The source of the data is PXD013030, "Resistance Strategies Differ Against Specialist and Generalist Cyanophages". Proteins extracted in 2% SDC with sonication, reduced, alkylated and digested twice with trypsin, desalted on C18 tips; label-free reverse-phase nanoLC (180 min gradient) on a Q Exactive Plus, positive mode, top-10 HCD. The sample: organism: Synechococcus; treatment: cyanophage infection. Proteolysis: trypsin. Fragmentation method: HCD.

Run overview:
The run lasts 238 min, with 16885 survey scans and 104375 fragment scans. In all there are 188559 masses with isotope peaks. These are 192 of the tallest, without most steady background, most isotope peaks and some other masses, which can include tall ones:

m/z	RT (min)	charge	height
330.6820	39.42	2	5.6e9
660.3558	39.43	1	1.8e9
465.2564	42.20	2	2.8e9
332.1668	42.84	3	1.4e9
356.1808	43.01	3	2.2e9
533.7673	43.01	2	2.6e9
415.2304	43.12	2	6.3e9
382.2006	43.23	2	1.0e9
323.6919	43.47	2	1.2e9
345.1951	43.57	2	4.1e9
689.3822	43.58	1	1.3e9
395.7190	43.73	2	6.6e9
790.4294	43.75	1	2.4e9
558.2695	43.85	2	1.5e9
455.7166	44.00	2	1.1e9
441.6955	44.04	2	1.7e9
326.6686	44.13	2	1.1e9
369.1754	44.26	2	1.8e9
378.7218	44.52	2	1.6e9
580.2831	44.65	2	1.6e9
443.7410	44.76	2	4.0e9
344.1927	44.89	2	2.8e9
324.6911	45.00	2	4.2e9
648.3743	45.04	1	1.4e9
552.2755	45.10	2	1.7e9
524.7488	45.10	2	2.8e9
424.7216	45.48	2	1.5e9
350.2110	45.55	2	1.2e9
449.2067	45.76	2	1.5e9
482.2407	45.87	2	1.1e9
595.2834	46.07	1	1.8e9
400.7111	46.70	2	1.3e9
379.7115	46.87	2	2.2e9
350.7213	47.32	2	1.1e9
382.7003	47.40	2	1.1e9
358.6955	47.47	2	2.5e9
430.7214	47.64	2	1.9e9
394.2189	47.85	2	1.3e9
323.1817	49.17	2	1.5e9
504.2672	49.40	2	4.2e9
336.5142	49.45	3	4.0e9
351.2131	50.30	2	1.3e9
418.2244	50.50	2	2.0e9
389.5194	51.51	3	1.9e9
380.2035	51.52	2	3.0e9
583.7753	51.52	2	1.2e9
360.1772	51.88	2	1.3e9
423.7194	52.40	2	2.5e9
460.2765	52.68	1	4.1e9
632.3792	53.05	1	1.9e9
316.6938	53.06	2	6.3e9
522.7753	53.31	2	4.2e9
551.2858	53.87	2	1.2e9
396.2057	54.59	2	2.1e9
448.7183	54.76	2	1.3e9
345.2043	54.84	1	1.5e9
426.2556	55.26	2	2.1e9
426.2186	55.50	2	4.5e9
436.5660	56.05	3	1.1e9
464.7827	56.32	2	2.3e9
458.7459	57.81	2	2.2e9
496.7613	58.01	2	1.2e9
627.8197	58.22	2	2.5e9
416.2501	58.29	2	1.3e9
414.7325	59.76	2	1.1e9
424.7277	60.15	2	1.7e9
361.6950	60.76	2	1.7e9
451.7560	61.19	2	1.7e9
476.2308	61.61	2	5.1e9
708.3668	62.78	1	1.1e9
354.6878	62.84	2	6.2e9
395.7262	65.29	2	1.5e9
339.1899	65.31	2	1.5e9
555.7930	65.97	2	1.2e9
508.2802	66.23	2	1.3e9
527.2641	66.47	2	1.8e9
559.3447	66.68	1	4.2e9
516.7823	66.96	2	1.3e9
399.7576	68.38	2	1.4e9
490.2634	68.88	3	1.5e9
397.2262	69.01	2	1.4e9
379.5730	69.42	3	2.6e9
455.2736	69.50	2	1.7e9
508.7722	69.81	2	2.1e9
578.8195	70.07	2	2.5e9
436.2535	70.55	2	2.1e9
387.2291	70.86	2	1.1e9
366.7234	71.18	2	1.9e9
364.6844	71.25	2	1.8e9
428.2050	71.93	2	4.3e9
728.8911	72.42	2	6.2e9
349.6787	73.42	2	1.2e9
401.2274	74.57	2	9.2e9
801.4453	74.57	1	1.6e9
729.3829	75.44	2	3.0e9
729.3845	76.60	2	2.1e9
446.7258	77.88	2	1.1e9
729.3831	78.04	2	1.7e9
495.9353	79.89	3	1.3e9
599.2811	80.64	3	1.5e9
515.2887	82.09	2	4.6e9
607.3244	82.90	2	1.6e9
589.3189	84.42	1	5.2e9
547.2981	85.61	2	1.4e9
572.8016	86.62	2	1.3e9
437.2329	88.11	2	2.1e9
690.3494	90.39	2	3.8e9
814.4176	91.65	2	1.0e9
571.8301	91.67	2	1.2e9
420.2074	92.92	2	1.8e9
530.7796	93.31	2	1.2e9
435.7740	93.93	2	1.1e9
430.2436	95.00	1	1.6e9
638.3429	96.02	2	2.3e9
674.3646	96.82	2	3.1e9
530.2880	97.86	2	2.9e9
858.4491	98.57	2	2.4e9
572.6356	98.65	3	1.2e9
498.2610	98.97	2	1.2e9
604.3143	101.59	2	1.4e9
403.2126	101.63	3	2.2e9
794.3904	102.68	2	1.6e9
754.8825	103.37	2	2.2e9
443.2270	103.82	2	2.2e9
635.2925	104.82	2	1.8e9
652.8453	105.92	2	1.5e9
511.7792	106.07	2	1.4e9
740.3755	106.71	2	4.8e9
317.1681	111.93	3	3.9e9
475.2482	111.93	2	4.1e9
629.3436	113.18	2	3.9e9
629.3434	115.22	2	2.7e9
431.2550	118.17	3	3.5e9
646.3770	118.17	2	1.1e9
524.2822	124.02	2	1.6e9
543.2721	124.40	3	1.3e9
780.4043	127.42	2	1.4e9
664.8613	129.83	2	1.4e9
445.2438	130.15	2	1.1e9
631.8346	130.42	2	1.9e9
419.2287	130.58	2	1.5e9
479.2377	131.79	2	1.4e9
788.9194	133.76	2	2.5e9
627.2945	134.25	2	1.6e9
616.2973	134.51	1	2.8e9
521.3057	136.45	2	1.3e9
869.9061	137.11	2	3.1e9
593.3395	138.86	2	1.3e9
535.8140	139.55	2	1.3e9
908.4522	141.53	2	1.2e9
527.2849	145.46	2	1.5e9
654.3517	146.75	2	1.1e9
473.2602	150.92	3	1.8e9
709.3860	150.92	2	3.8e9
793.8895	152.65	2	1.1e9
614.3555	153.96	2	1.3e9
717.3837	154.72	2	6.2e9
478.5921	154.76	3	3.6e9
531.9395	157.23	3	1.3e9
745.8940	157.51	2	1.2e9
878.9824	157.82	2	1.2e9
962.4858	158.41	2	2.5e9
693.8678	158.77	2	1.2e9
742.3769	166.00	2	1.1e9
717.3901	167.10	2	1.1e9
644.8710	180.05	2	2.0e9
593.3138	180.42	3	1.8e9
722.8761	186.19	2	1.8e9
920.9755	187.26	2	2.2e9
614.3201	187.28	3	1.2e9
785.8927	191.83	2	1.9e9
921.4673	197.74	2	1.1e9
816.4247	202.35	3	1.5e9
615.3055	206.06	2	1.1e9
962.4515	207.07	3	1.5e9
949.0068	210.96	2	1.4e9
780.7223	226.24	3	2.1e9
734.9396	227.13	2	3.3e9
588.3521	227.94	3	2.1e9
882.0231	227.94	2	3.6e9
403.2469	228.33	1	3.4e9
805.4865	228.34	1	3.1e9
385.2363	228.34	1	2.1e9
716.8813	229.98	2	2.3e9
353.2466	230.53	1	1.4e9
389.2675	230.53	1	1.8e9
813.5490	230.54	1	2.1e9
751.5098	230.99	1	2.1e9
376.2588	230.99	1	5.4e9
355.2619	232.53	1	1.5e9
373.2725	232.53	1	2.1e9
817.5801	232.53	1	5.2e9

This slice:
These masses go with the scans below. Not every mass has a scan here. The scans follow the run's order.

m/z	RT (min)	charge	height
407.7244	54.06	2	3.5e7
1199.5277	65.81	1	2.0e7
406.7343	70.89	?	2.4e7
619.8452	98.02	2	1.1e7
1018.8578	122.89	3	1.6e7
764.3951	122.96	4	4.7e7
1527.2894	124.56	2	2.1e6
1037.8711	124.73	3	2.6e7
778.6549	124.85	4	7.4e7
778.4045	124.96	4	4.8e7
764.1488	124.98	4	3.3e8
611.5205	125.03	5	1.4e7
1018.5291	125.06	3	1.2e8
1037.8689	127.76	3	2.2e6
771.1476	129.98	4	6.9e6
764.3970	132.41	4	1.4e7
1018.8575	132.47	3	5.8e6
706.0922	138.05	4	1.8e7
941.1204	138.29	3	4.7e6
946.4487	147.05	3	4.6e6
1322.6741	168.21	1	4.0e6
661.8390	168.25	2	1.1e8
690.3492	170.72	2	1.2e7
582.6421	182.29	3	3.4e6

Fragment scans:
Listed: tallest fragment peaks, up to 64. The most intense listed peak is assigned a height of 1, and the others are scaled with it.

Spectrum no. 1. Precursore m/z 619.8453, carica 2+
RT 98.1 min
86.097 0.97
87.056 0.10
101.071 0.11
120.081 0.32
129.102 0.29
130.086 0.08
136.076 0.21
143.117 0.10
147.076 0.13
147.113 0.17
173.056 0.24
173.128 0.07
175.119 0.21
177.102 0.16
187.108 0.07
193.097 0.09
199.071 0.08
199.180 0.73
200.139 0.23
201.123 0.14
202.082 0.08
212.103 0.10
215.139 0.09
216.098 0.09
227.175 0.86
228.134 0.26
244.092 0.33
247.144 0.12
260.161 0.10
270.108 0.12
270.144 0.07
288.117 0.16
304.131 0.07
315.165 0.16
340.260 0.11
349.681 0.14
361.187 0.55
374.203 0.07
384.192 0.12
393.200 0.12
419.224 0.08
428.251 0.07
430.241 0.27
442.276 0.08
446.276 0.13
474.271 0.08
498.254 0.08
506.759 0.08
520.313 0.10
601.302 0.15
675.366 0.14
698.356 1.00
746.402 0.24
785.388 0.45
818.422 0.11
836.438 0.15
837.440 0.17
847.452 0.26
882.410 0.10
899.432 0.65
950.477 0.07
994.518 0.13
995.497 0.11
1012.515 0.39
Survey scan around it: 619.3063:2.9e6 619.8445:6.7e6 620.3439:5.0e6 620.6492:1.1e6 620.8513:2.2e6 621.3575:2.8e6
Candidate: LLLNSPGNPTGR
Certainty: very high
Assigned peaks:
175.119  y1 +R
430.241  y4 +PTG
601.302  y6 +GN
698.356  y7 +P
349.681  y7^2+
785.388  y8 +S
393.200  y8^2+
899.432  y9 +N
1012.515  y10 +L
506.759  y10^2+
227.175  b2 +LL
340.260  b3 +L
384.192  y8-18^2+
882.410  y9-17
995.497  y10-17
498.254  y10-17^2+
199.180  a2
200.139  internal-LN-28
202.082  internal-NS
212.103  internal-NP
228.134  internal-LN
315.165  internal-LNS
428.251  internal-LLNS
86.097  L/I immonium
87.056  N immonium

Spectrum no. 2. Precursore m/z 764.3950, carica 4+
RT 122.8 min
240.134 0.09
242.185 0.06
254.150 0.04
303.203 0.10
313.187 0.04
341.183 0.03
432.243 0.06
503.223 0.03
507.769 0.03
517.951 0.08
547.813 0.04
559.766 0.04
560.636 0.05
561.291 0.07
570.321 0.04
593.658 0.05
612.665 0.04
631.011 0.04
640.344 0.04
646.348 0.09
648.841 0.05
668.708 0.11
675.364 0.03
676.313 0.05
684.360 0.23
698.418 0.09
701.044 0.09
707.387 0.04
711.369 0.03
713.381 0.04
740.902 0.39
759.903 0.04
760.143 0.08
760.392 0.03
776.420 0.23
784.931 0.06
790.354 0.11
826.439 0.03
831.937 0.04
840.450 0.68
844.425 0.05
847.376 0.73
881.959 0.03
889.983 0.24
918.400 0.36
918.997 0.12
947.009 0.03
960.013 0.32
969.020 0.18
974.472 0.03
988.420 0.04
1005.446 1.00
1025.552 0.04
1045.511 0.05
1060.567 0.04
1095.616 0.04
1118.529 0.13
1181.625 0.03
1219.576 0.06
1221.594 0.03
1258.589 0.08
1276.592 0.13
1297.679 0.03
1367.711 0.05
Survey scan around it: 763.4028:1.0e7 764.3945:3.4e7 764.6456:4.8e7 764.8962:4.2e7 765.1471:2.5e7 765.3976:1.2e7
Candidate: IKEQAKPIADSN(deam)AIAQVGTISAGNDEEVGK
Certainty: high
Assigned peaks:
303.203  y3 +VGK
432.243  y4 +E
561.291  y5 +E
676.313  y6 +D
790.354  y7 +N
847.376  y8 +G
1005.446  y10 +SA
503.223  y10^2+
1118.529  y11 +I
559.766  y11^2+
1219.576  y12 +T
1276.592  y13 +G
844.425  y17^2+
242.185  b2 +IK
570.321  b5 +EQA
698.418  b6 +K
547.813  b10^2+
648.841  b12^2+ +SN(deam)
1367.711  b13 +A
684.360  b13^2+
740.902  b14^2+ +I
776.420  b15^2+ +A
517.951  b15^3+
840.450  b16^2+ +Q
560.636  b16^3+
889.983  b17^2+ +V
593.658  b17^3+
612.665  b18^3+ +G
969.020  b19^2+ +T
646.348  b19^3+
1025.552  b20^2+ +I
988.420  y10-17
1258.589  y13-18
831.937  b16-17^2+
960.013  b19-18^2+
1060.567  b21-17^2+
760.143  parent-17^4+
313.187  internal-IAQ
760.392  parent-17^4+ 13C

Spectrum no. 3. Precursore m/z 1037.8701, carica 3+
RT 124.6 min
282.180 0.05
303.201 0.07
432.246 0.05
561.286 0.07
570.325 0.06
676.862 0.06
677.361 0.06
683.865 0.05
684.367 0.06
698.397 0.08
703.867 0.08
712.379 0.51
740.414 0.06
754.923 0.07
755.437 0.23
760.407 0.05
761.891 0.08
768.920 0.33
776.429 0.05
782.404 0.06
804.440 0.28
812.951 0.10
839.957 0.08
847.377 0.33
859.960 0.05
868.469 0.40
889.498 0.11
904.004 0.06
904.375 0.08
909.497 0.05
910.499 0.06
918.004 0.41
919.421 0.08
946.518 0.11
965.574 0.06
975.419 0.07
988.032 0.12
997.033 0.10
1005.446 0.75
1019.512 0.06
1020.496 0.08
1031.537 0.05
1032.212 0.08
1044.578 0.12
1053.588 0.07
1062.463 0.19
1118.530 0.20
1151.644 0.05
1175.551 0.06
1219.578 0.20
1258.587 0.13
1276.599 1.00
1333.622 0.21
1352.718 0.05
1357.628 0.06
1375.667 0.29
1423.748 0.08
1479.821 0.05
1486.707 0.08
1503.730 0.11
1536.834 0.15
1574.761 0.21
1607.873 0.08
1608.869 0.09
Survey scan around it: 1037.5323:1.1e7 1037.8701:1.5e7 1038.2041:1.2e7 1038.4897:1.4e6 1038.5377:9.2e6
Candidate: unknown

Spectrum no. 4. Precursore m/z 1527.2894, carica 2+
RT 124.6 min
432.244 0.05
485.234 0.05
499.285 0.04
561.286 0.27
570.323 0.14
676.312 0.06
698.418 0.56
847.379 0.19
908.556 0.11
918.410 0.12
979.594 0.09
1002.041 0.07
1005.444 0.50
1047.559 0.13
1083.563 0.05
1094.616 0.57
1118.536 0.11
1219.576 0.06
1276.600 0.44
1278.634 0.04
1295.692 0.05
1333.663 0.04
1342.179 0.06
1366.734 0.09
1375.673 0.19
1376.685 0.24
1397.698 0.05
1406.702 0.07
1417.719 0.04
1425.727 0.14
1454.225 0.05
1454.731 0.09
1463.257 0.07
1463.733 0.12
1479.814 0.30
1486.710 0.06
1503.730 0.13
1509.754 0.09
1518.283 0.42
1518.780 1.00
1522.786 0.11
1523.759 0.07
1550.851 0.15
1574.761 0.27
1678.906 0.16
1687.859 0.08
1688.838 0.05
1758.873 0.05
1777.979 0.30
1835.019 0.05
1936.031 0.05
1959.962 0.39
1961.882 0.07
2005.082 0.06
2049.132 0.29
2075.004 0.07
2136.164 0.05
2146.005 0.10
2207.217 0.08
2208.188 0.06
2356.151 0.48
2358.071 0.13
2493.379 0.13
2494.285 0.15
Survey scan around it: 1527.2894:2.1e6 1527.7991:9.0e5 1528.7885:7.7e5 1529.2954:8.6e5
Compared with scan 2, the neutral mass is about 0.99 Da lighter. Shared peaks include that scan's y4, y5, y6, y8, y10, y11, y12 and y13. Shifted by that mass: scan 2's b13 to 1366.734.
Candidate: IKEQAKPIADSNAIAQVGTISAGNDEEVGK
Certainty: very high
Assigned peaks:
432.244  y4
561.286  y5 +E
676.312  y6 +D
847.379  y8 +GN
918.410  y9 +A
1005.444  y10 +S
1118.536  y11 +I
1219.576  y12 +T
1276.600  y13 +G
1375.673  y14 +V
1503.730  y15 +Q
1574.761  y16 +A
1687.859  y17 +I
1758.873  y18 +A
1959.962  y20 +SN
2075.004  y21 +D
2146.005  y22 +A
2356.151  y24 +PI
1342.179  y27^2+ +QAK
1406.702  y28^2+ +E
499.285  b4
570.323  b5 +A
698.418  b6 +K
908.556  b8 +PI
979.594  b9 +A
1094.616  b10 +D
1295.692  b12 +SN
1366.734  b13 +A
1479.814  b14 +I
1550.851  b15 +A
1678.906  b16 +Q
1777.979  b17 +V
1835.019  b18 +G
1936.031  b19 +T
2049.132  b20 +I
2136.164  b21 +S
2207.217  b22 +A
1425.727  b28^2+
1454.225  b29^2+ +G
1486.710  y15-17
1333.663  y27-17^2+
1397.698  y28-18^2+
1518.283  parent-18^2+
1518.780  parent-17^2+
1376.685  y14 13C
1454.731  b29^2+ 13C

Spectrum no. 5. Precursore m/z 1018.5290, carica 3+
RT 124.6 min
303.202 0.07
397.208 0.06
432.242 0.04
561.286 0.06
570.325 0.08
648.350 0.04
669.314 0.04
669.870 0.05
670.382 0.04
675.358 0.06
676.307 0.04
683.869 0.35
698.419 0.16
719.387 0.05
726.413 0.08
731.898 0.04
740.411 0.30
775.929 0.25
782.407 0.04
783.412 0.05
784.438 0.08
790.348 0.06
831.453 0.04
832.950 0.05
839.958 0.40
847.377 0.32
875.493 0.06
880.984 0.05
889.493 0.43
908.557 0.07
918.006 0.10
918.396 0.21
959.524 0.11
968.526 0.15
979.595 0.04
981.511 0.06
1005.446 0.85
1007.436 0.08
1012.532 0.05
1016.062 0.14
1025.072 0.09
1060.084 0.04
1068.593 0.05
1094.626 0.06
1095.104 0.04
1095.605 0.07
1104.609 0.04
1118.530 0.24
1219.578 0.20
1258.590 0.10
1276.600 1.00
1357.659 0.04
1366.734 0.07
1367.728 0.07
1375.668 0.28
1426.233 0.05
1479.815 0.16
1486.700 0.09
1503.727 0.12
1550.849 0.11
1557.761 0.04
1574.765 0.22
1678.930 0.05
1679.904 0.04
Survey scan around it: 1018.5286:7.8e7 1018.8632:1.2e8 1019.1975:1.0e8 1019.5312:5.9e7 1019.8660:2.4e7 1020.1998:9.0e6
Same neutral mass as scan 4, in a different charge state and at about the same time. Shared peaks include that scan's y8, y10, y11, y12, y13, y14, y15 and y16.
Candidate: IKEQAKPIADSNAIAQVGTISAGNDEEVGK
Certainty: very high
Assigned peaks:
303.202  y3 +VGK
432.242  y4 +E
561.286  y5 +E
676.307  y6 +D
847.377  y8 +GN
1005.446  y10 +SA
1118.530  y11 +I
1219.578  y12 +T
1276.600  y13 +G
1375.668  y14 +V
1503.727  y15 +Q
1574.765  y16 +A
570.325  b5
698.419  b6 +K
908.557  b8 +PI
979.595  b9 +A
1094.626  b10 +D
648.350  b12^2+ +SN
1366.734  b13 +A
683.869  b13^2+
1479.815  b14 +I
740.411  b14^2+
1550.849  b15 +A
775.929  b15^2+
839.958  b16^2+ +Q
889.493  b17^2+ +V
918.006  b18^2+ +G
968.526  b19^2+ +T
1025.072  b20^2+ +I
1068.593  b21^2+ +S
1258.590  y13-18
1357.659  y14-18
1486.700  y15-17
675.358  b13-17^2+
731.898  b14-17^2+
831.453  b16-17^2+
880.984  b17-17^2+
959.524  b19-18^2+
1016.062  b20-18^2+
1095.104  b22-18^2+
1012.532  parent-18^3+
397.208  internal-PIAD
1095.605  b22-18^2+ 13C
1367.728  b13 13C

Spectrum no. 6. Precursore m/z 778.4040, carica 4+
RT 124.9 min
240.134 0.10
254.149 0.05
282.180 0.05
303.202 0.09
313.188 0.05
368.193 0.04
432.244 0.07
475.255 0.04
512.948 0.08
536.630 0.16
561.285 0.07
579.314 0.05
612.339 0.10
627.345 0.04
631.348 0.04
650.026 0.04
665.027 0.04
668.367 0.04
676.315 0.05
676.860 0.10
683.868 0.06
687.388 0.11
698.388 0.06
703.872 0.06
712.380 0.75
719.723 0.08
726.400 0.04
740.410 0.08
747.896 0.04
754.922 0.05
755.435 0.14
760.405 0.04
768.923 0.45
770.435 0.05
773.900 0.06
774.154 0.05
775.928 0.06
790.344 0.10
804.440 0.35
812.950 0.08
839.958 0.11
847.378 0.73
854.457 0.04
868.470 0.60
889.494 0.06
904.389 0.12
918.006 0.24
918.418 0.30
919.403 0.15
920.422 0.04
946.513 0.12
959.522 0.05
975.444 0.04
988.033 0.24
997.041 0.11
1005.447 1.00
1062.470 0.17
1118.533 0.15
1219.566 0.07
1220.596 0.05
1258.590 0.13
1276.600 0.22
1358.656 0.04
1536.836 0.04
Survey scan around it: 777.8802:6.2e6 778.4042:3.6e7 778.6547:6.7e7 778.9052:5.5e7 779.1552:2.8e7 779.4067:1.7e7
Candidate: IK(cam)EQAKPIADSNAIAQVGTISAGNDEEVGK
Certainty: very low
Alternative assignments: (cam)-IKEQAKPIADSNAIAQVGTISAGNDEEVGK - very low; IKE(cam)QAKPIADSNAIAQVGTISAGNDEEVGK - very low; IKEQAK(cam)PIADSNAIAQVGTISAGNDEEVGK - very low
Assigned peaks for the first candidate:
303.202  y3 +VGK
432.244  y4 +E
561.285  y5 +E
676.315  y6 +D
847.378  y8 +GN
918.418  y9 +A
1005.447  y10 +S
1118.533  y11 +I
1276.600  y13 +GT
627.345  b5
755.435  b6 +K
676.860  b12^2+
712.380  b13^2+ +A
475.255  b13^3+
1536.836  b14 +I
768.923  b14^2+
512.948  b14^3+
804.440  b15^2+ +A
536.630  b15^3+
868.470  b16^2+ +Q
579.314  b16^3+
918.006  b17^2+ +V
612.339  b17^3+
946.513  b18^2+ +G
631.348  b18^3+
997.041  b19^2+ +T
665.027  b19^3+
1258.590  y13-18
282.180  b2-17
703.872  b13-17^2+
760.405  b14-17^2+
988.033  b19-18^2+
773.900  parent-18^4+
774.154  parent-17^4+
313.188  internal-IAQ

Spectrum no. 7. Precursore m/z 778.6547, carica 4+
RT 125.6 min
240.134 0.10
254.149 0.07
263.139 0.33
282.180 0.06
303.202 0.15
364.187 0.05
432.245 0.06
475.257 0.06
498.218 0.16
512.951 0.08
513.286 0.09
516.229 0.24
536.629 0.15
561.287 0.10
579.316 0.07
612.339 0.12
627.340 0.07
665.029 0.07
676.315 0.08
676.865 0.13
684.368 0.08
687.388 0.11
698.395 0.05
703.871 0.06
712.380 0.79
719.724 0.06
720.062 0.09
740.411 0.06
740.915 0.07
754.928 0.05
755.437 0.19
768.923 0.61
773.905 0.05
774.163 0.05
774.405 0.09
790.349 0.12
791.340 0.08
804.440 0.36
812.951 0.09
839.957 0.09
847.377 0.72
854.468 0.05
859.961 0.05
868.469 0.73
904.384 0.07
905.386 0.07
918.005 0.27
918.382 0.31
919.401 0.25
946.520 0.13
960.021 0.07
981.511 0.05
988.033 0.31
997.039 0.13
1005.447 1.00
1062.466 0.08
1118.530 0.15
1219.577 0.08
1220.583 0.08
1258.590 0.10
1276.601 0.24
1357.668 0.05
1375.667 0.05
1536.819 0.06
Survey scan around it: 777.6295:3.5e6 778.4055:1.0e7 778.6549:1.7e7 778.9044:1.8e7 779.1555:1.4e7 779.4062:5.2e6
Candidate: no peptide assigned

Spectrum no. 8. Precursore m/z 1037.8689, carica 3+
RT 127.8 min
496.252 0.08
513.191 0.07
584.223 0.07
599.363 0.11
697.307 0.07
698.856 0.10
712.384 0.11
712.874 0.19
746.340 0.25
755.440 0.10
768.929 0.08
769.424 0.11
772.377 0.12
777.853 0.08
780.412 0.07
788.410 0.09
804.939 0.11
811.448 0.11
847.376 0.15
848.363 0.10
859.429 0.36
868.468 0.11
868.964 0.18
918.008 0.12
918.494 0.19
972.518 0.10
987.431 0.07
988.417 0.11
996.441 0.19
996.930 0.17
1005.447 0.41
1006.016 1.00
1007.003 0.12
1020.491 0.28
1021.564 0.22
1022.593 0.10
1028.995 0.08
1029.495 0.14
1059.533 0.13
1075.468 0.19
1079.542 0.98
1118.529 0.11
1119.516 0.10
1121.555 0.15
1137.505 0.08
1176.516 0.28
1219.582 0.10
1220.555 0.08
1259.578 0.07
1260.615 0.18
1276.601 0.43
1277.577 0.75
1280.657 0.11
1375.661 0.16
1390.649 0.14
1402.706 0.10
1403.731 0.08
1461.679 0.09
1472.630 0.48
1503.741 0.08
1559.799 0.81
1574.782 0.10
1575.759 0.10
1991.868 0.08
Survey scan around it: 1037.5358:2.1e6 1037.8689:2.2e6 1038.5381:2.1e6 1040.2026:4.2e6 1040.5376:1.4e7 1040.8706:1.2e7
Candidate: IKEQAK(cm)PIADSNAIAQVGTISAGNDEEVGK
Certainty: very low
Alternative assignments: IK(cm)EQAKPIADSNAIAQVGTISAGNDEEVGK - very low
Assigned peaks for the first candidate:
847.376  y8
1005.447  y10 +SA
1118.529  y11 +I
1219.582  y12 +T
1276.601  y13 +G
1375.661  y14 +V
1503.741  y15 +Q
1574.782  y16 +A
712.874  b13^2+
769.424  b14^2+ +I
804.939  b15^2+ +A
868.964  b16^2+ +Q
918.494  b17^2+ +V
987.431  y10-18
988.417  y10-17
1259.578  y13-17
1028.995  y21-18^2+
1029.495  y21-17^2+
1121.555  y23-17^2+

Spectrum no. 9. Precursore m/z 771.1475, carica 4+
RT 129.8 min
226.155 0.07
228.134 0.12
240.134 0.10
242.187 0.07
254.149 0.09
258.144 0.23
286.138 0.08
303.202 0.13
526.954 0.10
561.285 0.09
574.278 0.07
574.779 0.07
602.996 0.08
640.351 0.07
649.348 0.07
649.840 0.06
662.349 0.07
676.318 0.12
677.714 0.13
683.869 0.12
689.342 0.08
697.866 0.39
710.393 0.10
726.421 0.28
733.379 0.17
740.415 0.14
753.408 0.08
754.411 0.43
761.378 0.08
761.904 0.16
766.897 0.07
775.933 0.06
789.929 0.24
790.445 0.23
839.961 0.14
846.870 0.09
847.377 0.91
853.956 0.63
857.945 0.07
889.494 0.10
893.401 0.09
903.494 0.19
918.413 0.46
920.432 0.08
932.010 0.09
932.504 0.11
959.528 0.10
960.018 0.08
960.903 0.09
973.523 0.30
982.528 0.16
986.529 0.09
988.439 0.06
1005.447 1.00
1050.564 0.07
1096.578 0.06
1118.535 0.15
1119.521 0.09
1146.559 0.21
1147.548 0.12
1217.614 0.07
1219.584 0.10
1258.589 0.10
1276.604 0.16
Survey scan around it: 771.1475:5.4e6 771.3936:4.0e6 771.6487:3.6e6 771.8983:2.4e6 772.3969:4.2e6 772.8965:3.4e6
Against scan 5, this peptide measures about 28.00 Da heavier. Shared peaks include that scan's y3, y5, y6, y8, y10, y11, y12 and y13. Shifted by that mass, divided by the ion's charge: scan 5's b12^2+ to 662.349, b13^2+ to 697.866, b14^2+ to 754.411, b15^2+ to 789.929, b16^2+ to 853.956.
Candidate: IKEQAKPIADS(fo)NAIAQVGTISAGNDEEVGK
Certainty: low
Assigned peaks:
303.202  y3 +VGK
561.285  y5 +EE
676.318  y6 +D
847.377  y8 +GN
918.413  y9 +A
1005.447  y10 +S
1118.535  y11 +I
1219.584  y12 +T
1276.604  y13 +G
242.187  b2 +IK
662.349  b12^2+
697.866  b13^2+ +A
754.411  b14^2+ +I
789.929  b15^2+ +A
526.954  b15^3+
853.956  b16^2+ +Q
903.494  b17^2+ +V
932.010  b18^2+ +G
982.528  b19^2+ +T
1258.589  y13-18
973.523  b19-18^2+
766.897  parent-17^4+
226.155  internal-KP
228.134  internal-QV
240.134  internal-KE-18
258.144  internal-KE
286.138  internal-EVG
932.504  b18^2+ 13C

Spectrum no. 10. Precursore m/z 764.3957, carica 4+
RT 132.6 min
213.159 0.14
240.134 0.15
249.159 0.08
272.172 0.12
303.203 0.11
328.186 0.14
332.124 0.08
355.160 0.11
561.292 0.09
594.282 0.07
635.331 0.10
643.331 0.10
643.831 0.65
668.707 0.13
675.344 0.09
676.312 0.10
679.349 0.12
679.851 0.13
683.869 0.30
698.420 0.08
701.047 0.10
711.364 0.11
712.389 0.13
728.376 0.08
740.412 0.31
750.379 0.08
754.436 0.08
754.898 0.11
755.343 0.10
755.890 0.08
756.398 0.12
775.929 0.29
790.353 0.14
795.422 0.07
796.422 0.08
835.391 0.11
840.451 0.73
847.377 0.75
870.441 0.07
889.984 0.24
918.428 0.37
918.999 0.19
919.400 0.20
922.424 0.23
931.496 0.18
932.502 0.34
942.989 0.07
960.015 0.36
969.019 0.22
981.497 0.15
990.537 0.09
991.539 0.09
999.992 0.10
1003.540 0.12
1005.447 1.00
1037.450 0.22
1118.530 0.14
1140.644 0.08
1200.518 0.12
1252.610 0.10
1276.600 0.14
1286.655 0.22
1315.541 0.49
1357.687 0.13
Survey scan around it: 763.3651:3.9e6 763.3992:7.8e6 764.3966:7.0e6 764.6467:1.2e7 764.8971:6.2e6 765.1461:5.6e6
The same precursor as scan 2, but 10 min later. A modification may sit on another residue here, which would move the fragments between the two sites. Shared peaks include scan 2's y3, y5, y6, y7, y8, y10, y11 and y13.
Candidate: IKEQAKPIADSNAIAQ(deam)VGTISAGNDEEVGK
Certainty: high
Assigned peaks:
303.203  y3 +VGK
561.292  y5 +EE
676.312  y6 +D
790.353  y7 +N
847.377  y8 +G
1005.447  y10 +SA
1118.530  y11 +I
1276.600  y13 +GT
698.420  b6
683.869  b13^2+
740.412  b14^2+ +I
775.929  b15^2+ +A
840.451  b16^2+ +Q(deam)
889.984  b17^2+ +V
969.019  b19^2+ +GT
960.015  b19-18^2+

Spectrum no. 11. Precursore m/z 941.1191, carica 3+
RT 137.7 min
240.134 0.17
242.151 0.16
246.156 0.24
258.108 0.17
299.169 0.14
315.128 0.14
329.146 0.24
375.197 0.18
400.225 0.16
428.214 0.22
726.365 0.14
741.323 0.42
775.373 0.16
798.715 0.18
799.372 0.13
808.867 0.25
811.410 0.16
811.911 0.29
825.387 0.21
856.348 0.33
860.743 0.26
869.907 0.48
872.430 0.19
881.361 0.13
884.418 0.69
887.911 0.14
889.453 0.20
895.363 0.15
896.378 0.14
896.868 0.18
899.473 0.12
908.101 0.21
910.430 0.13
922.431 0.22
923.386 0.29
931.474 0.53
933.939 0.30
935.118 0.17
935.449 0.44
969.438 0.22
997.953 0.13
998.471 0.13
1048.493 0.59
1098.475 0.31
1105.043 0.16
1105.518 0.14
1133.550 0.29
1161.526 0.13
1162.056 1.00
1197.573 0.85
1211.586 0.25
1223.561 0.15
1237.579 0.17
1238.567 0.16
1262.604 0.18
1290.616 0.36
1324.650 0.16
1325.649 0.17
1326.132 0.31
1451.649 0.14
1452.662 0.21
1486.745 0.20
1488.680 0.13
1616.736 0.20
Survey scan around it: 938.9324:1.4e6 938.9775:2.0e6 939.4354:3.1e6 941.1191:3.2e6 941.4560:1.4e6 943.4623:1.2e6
Candidate: VAAGEAGGITQHIGAYQVEIDHNDEAR
Certainty: very high
Assigned peaks:
246.156  y2 +AR
375.197  y3 +E
741.323  y6 +HND
856.348  y7 +D
969.438  y8 +I
1098.475  y9 +E
1197.573  y10 +V
1488.680  y12 +YQ
1616.736  y14 +GA
808.867  y14^2+
933.939  y16^2+ +HI
997.953  y17^2+ +Q
1048.493  y18^2+ +T
1105.043  y19^2+ +I
1133.550  y20^2+ +G
1162.056  y21^2+ +G
1290.616  y24^2+ +GEA
860.743  y24^3+
1326.132  y25^2+ +A
884.418  y25^3+
908.101  y26^3+ +A
242.151  b3 +VAA
299.169  b4 +G
428.214  b5 +E
726.365  b9
935.118  parent-18^3+
935.449  parent-17^3+
258.108  internal-AGE
315.128  internal-GEAG
329.146  internal-AAGE

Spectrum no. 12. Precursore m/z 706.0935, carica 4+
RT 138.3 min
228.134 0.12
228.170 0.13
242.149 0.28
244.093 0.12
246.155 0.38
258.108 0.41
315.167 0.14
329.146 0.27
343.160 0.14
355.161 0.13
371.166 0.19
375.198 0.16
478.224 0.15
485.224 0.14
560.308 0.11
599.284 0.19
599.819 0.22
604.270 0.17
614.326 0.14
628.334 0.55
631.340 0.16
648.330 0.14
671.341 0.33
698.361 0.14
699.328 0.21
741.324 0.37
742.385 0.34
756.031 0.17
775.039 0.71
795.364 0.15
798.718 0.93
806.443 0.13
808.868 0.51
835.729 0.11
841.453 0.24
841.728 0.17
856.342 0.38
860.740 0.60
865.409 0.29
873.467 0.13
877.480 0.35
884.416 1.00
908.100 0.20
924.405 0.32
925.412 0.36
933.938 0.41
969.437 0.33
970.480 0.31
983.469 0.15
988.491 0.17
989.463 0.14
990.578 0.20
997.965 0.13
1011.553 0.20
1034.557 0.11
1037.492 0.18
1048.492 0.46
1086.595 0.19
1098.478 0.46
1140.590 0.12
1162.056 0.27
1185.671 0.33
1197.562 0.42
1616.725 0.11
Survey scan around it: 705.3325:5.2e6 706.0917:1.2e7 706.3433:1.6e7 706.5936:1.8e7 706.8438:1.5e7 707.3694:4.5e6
Same neutral mass as scan 11, at another charge. Shared peaks include that scan's y14^2+, y16^2+, y17^2+, y18^2+, y21^2+, y24^3+, y25^3+ and y26^3+.
Candidate: VAAGEAGGITQHIGAYQVEIDHNDEAR
Certainty: very high
Assigned peaks:
246.155  y2 +AR
375.198  y3 +E
604.270  y5 +ND
741.324  y6 +H
371.166  y6^2+
969.437  y8 +ID
485.224  y8^2+
1098.478  y9 +E
1616.725  y14
808.868  y14^2+
865.409  y15^2+ +I
933.938  y16^2+ +H
997.965  y17^2+ +Q
1048.492  y18^2+ +T
699.328  y18^3+
756.031  y20^3+ +GI
1162.056  y21^2+ +G
775.039  y21^3+
798.718  y22^3+ +A
841.728  y23^3+ +E
860.740  y24^3+ +G
884.416  y25^3+ +A
908.100  y26^3+ +A
242.149  b3 +VAA
989.463  y17-17^2+
228.134  internal-QV
258.108  internal-AGE
329.146  internal-AAGE

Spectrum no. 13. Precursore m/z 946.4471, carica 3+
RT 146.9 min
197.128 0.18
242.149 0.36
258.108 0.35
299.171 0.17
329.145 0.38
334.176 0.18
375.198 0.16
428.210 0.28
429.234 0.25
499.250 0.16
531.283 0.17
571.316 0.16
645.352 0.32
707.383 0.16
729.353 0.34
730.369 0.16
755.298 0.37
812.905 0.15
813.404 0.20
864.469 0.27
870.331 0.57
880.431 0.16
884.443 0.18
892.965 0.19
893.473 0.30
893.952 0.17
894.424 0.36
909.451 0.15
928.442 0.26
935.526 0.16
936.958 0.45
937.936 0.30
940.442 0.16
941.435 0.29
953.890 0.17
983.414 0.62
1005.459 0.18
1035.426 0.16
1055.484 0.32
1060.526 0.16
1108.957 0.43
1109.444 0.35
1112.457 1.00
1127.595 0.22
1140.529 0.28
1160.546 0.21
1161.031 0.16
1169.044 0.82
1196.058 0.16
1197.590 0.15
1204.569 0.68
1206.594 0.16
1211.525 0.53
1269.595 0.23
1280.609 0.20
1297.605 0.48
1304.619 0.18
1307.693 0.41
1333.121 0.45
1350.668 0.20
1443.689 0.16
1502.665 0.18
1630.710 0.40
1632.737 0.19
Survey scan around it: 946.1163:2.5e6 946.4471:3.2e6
Candidate: VAAGEAGGITQHIGAYQVEIDH(ox)NDEAR
Certainty: very low
Assigned peaks:
375.198  y3 +EAR
242.149  b3 +VAA
299.171  b4 +G
428.210  b5 +E
499.250  b6 +A
812.905  b17^2+
940.442  parent-18^3+
813.404  b17^2+ 13C

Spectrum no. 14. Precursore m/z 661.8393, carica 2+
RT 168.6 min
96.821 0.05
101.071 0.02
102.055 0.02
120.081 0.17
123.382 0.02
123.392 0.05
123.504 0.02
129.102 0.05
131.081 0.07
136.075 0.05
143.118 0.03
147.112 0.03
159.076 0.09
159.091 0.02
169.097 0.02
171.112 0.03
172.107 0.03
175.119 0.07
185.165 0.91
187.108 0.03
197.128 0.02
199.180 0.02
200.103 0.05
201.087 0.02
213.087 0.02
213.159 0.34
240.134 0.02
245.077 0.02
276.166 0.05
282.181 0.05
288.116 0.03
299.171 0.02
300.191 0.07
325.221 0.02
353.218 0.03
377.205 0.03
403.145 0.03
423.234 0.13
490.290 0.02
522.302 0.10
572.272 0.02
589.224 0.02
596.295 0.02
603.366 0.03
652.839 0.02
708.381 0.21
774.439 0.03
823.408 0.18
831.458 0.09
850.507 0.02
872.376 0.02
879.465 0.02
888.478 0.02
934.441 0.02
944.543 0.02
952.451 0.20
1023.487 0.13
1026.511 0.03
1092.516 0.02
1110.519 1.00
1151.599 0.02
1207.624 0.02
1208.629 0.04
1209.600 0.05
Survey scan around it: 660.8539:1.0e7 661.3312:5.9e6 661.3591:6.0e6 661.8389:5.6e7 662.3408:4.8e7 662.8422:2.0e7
Candidate: LVSAEDWVFTR
Certainty: very high
Assigned peaks:
175.119  y1 +R
276.166  y2 +T
423.234  y3 +F
522.302  y4 +V
708.381  y5 +W
823.408  y6 +D
952.451  y7 +E
1023.487  y8 +A
1110.519  y9 +S
213.159  b2 +LV
300.191  b3 +S
934.441  y7-18
1092.516  y9-18
596.295  y10-18^2+
282.181  b3-18
353.218  b4-18
185.165  a2
652.839  parent-18^2+
131.081  internal-SA-28
159.076  internal-SA
169.097  internal-VS-18
187.108  internal-VS
201.087  internal-AE
245.077  internal-ED
288.116  internal-SAE
403.145  internal-SAED
102.055  E immonium
120.081  F immonium
159.091  W immonium

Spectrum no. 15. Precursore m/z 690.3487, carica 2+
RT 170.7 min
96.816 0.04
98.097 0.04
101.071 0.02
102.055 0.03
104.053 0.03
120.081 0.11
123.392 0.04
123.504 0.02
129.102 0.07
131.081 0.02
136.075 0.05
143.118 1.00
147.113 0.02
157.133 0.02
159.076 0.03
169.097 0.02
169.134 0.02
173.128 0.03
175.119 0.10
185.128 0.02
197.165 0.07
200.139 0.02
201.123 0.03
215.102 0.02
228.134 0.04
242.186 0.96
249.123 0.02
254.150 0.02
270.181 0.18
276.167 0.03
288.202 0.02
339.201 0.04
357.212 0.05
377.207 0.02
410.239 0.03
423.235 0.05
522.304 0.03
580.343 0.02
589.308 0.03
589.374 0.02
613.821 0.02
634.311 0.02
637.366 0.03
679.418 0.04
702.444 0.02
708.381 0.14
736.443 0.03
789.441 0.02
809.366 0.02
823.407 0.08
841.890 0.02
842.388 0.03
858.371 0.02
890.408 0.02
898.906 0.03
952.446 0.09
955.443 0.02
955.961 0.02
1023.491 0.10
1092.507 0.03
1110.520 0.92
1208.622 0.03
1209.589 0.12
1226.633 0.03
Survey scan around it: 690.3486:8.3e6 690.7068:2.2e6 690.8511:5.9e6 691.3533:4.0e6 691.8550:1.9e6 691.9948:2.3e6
Compared with scan 14, this peptide measures about 57.02 Da heavier. Recurring here: that scan's y2, y3, y4, y5, y6, y7, y8 and y9. Moved by the same mass: that scan's b2 to 270.181, b3 to 357.212.
Candidate: (cam)-LVSAEDWVFTR
Certainty: moderate
Assigned peaks:
175.119  y1 +R
276.167  y2 +T
423.235  y3 +F
522.304  y4 +V
708.381  y5 +W
823.407  y6 +D
952.446  y7 +E
1023.491  y8 +A
1110.520  y9 +S
1209.589  y10 +V
270.181  b2 +(cam)-LV
357.212  b3 +S
1092.507  y9-18
339.201  b3-18
410.239  b4-18
143.118  a1
242.186  a2
131.081  internal-SA-28
159.076  internal-SA
249.123  internal-FT
102.055  E immonium
120.081  F immonium

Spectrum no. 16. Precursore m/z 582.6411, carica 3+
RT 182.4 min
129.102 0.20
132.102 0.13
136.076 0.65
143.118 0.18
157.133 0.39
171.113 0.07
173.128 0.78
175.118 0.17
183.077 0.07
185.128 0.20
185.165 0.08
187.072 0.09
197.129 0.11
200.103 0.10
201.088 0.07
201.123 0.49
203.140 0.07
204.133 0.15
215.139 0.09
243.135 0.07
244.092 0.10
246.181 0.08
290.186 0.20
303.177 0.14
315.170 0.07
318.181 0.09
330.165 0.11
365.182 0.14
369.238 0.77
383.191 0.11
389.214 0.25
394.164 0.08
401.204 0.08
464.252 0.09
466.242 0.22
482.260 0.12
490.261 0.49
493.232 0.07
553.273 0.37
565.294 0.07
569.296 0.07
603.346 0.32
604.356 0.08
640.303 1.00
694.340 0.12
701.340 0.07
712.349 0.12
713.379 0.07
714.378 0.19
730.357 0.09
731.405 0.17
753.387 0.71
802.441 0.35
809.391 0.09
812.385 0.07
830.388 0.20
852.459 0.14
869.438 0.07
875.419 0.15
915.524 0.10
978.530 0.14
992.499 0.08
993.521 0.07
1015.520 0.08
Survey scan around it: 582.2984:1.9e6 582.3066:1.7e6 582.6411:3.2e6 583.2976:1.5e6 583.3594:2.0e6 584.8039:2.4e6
Candidate: unknown
Seems to contain ions of: EGLTVTEYVISSYGAR, charge 3, m/z 582.30; its peaks: y1 175.118, b2 187.072, y3 303.177, b4 401.204, y4 466.242, y5 553.273, y6 640.303, b7 730.357, y7 753.387, y8 852.459, b9 992.499, y9 1015.520

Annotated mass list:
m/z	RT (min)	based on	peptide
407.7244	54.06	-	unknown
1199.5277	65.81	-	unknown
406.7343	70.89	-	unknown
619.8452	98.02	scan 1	LLLNSPGNPTGR
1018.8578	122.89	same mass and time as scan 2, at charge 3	IKEQAKPIADSN(deam)AIAQVGTISAGNDEEVGK
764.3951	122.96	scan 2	IKEQAKPIADSN(deam)AIAQVGTISAGNDEEVGK
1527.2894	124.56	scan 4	IKEQAKPIADSNAIAQVGTISAGNDEEVGK
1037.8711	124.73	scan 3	unknown
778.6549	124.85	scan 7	unknown
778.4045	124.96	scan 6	IK(cam)EQAKPIADSNAIAQVGTISAGNDEEVGK (only a guess)
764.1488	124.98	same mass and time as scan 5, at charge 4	IKEQAKPIADSNAIAQVGTISAGNDEEVGK
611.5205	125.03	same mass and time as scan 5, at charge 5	IKEQAKPIADSNAIAQVGTISAGNDEEVGK
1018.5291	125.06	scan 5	IKEQAKPIADSNAIAQVGTISAGNDEEVGK
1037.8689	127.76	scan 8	IKEQAK(cm)PIADSNAIAQVGTISAGNDEEVGK (only a guess)
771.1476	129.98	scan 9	IKEQAKPIADS(fo)NAIAQVGTISAGNDEEVGK (uncertain)
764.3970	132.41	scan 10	IKEQAKPIADSNAIAQ(deam)VGTISAGNDEEVGK
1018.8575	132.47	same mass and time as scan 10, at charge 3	IKEQAKPIADSNAIAQ(deam)VGTISAGNDEEVGK
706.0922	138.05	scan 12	VAAGEAGGITQHIGAYQVEIDHNDEAR
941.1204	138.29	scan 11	VAAGEAGGITQHIGAYQVEIDHNDEAR
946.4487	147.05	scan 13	VAAGEAGGITQHIGAYQVEIDH(ox)NDEAR (only a guess)
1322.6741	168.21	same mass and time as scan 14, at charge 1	LVSAEDWVFTR
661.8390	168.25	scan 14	LVSAEDWVFTR
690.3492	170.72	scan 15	(cam)-LVSAEDWVFTR (uncertain)
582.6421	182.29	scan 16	unknown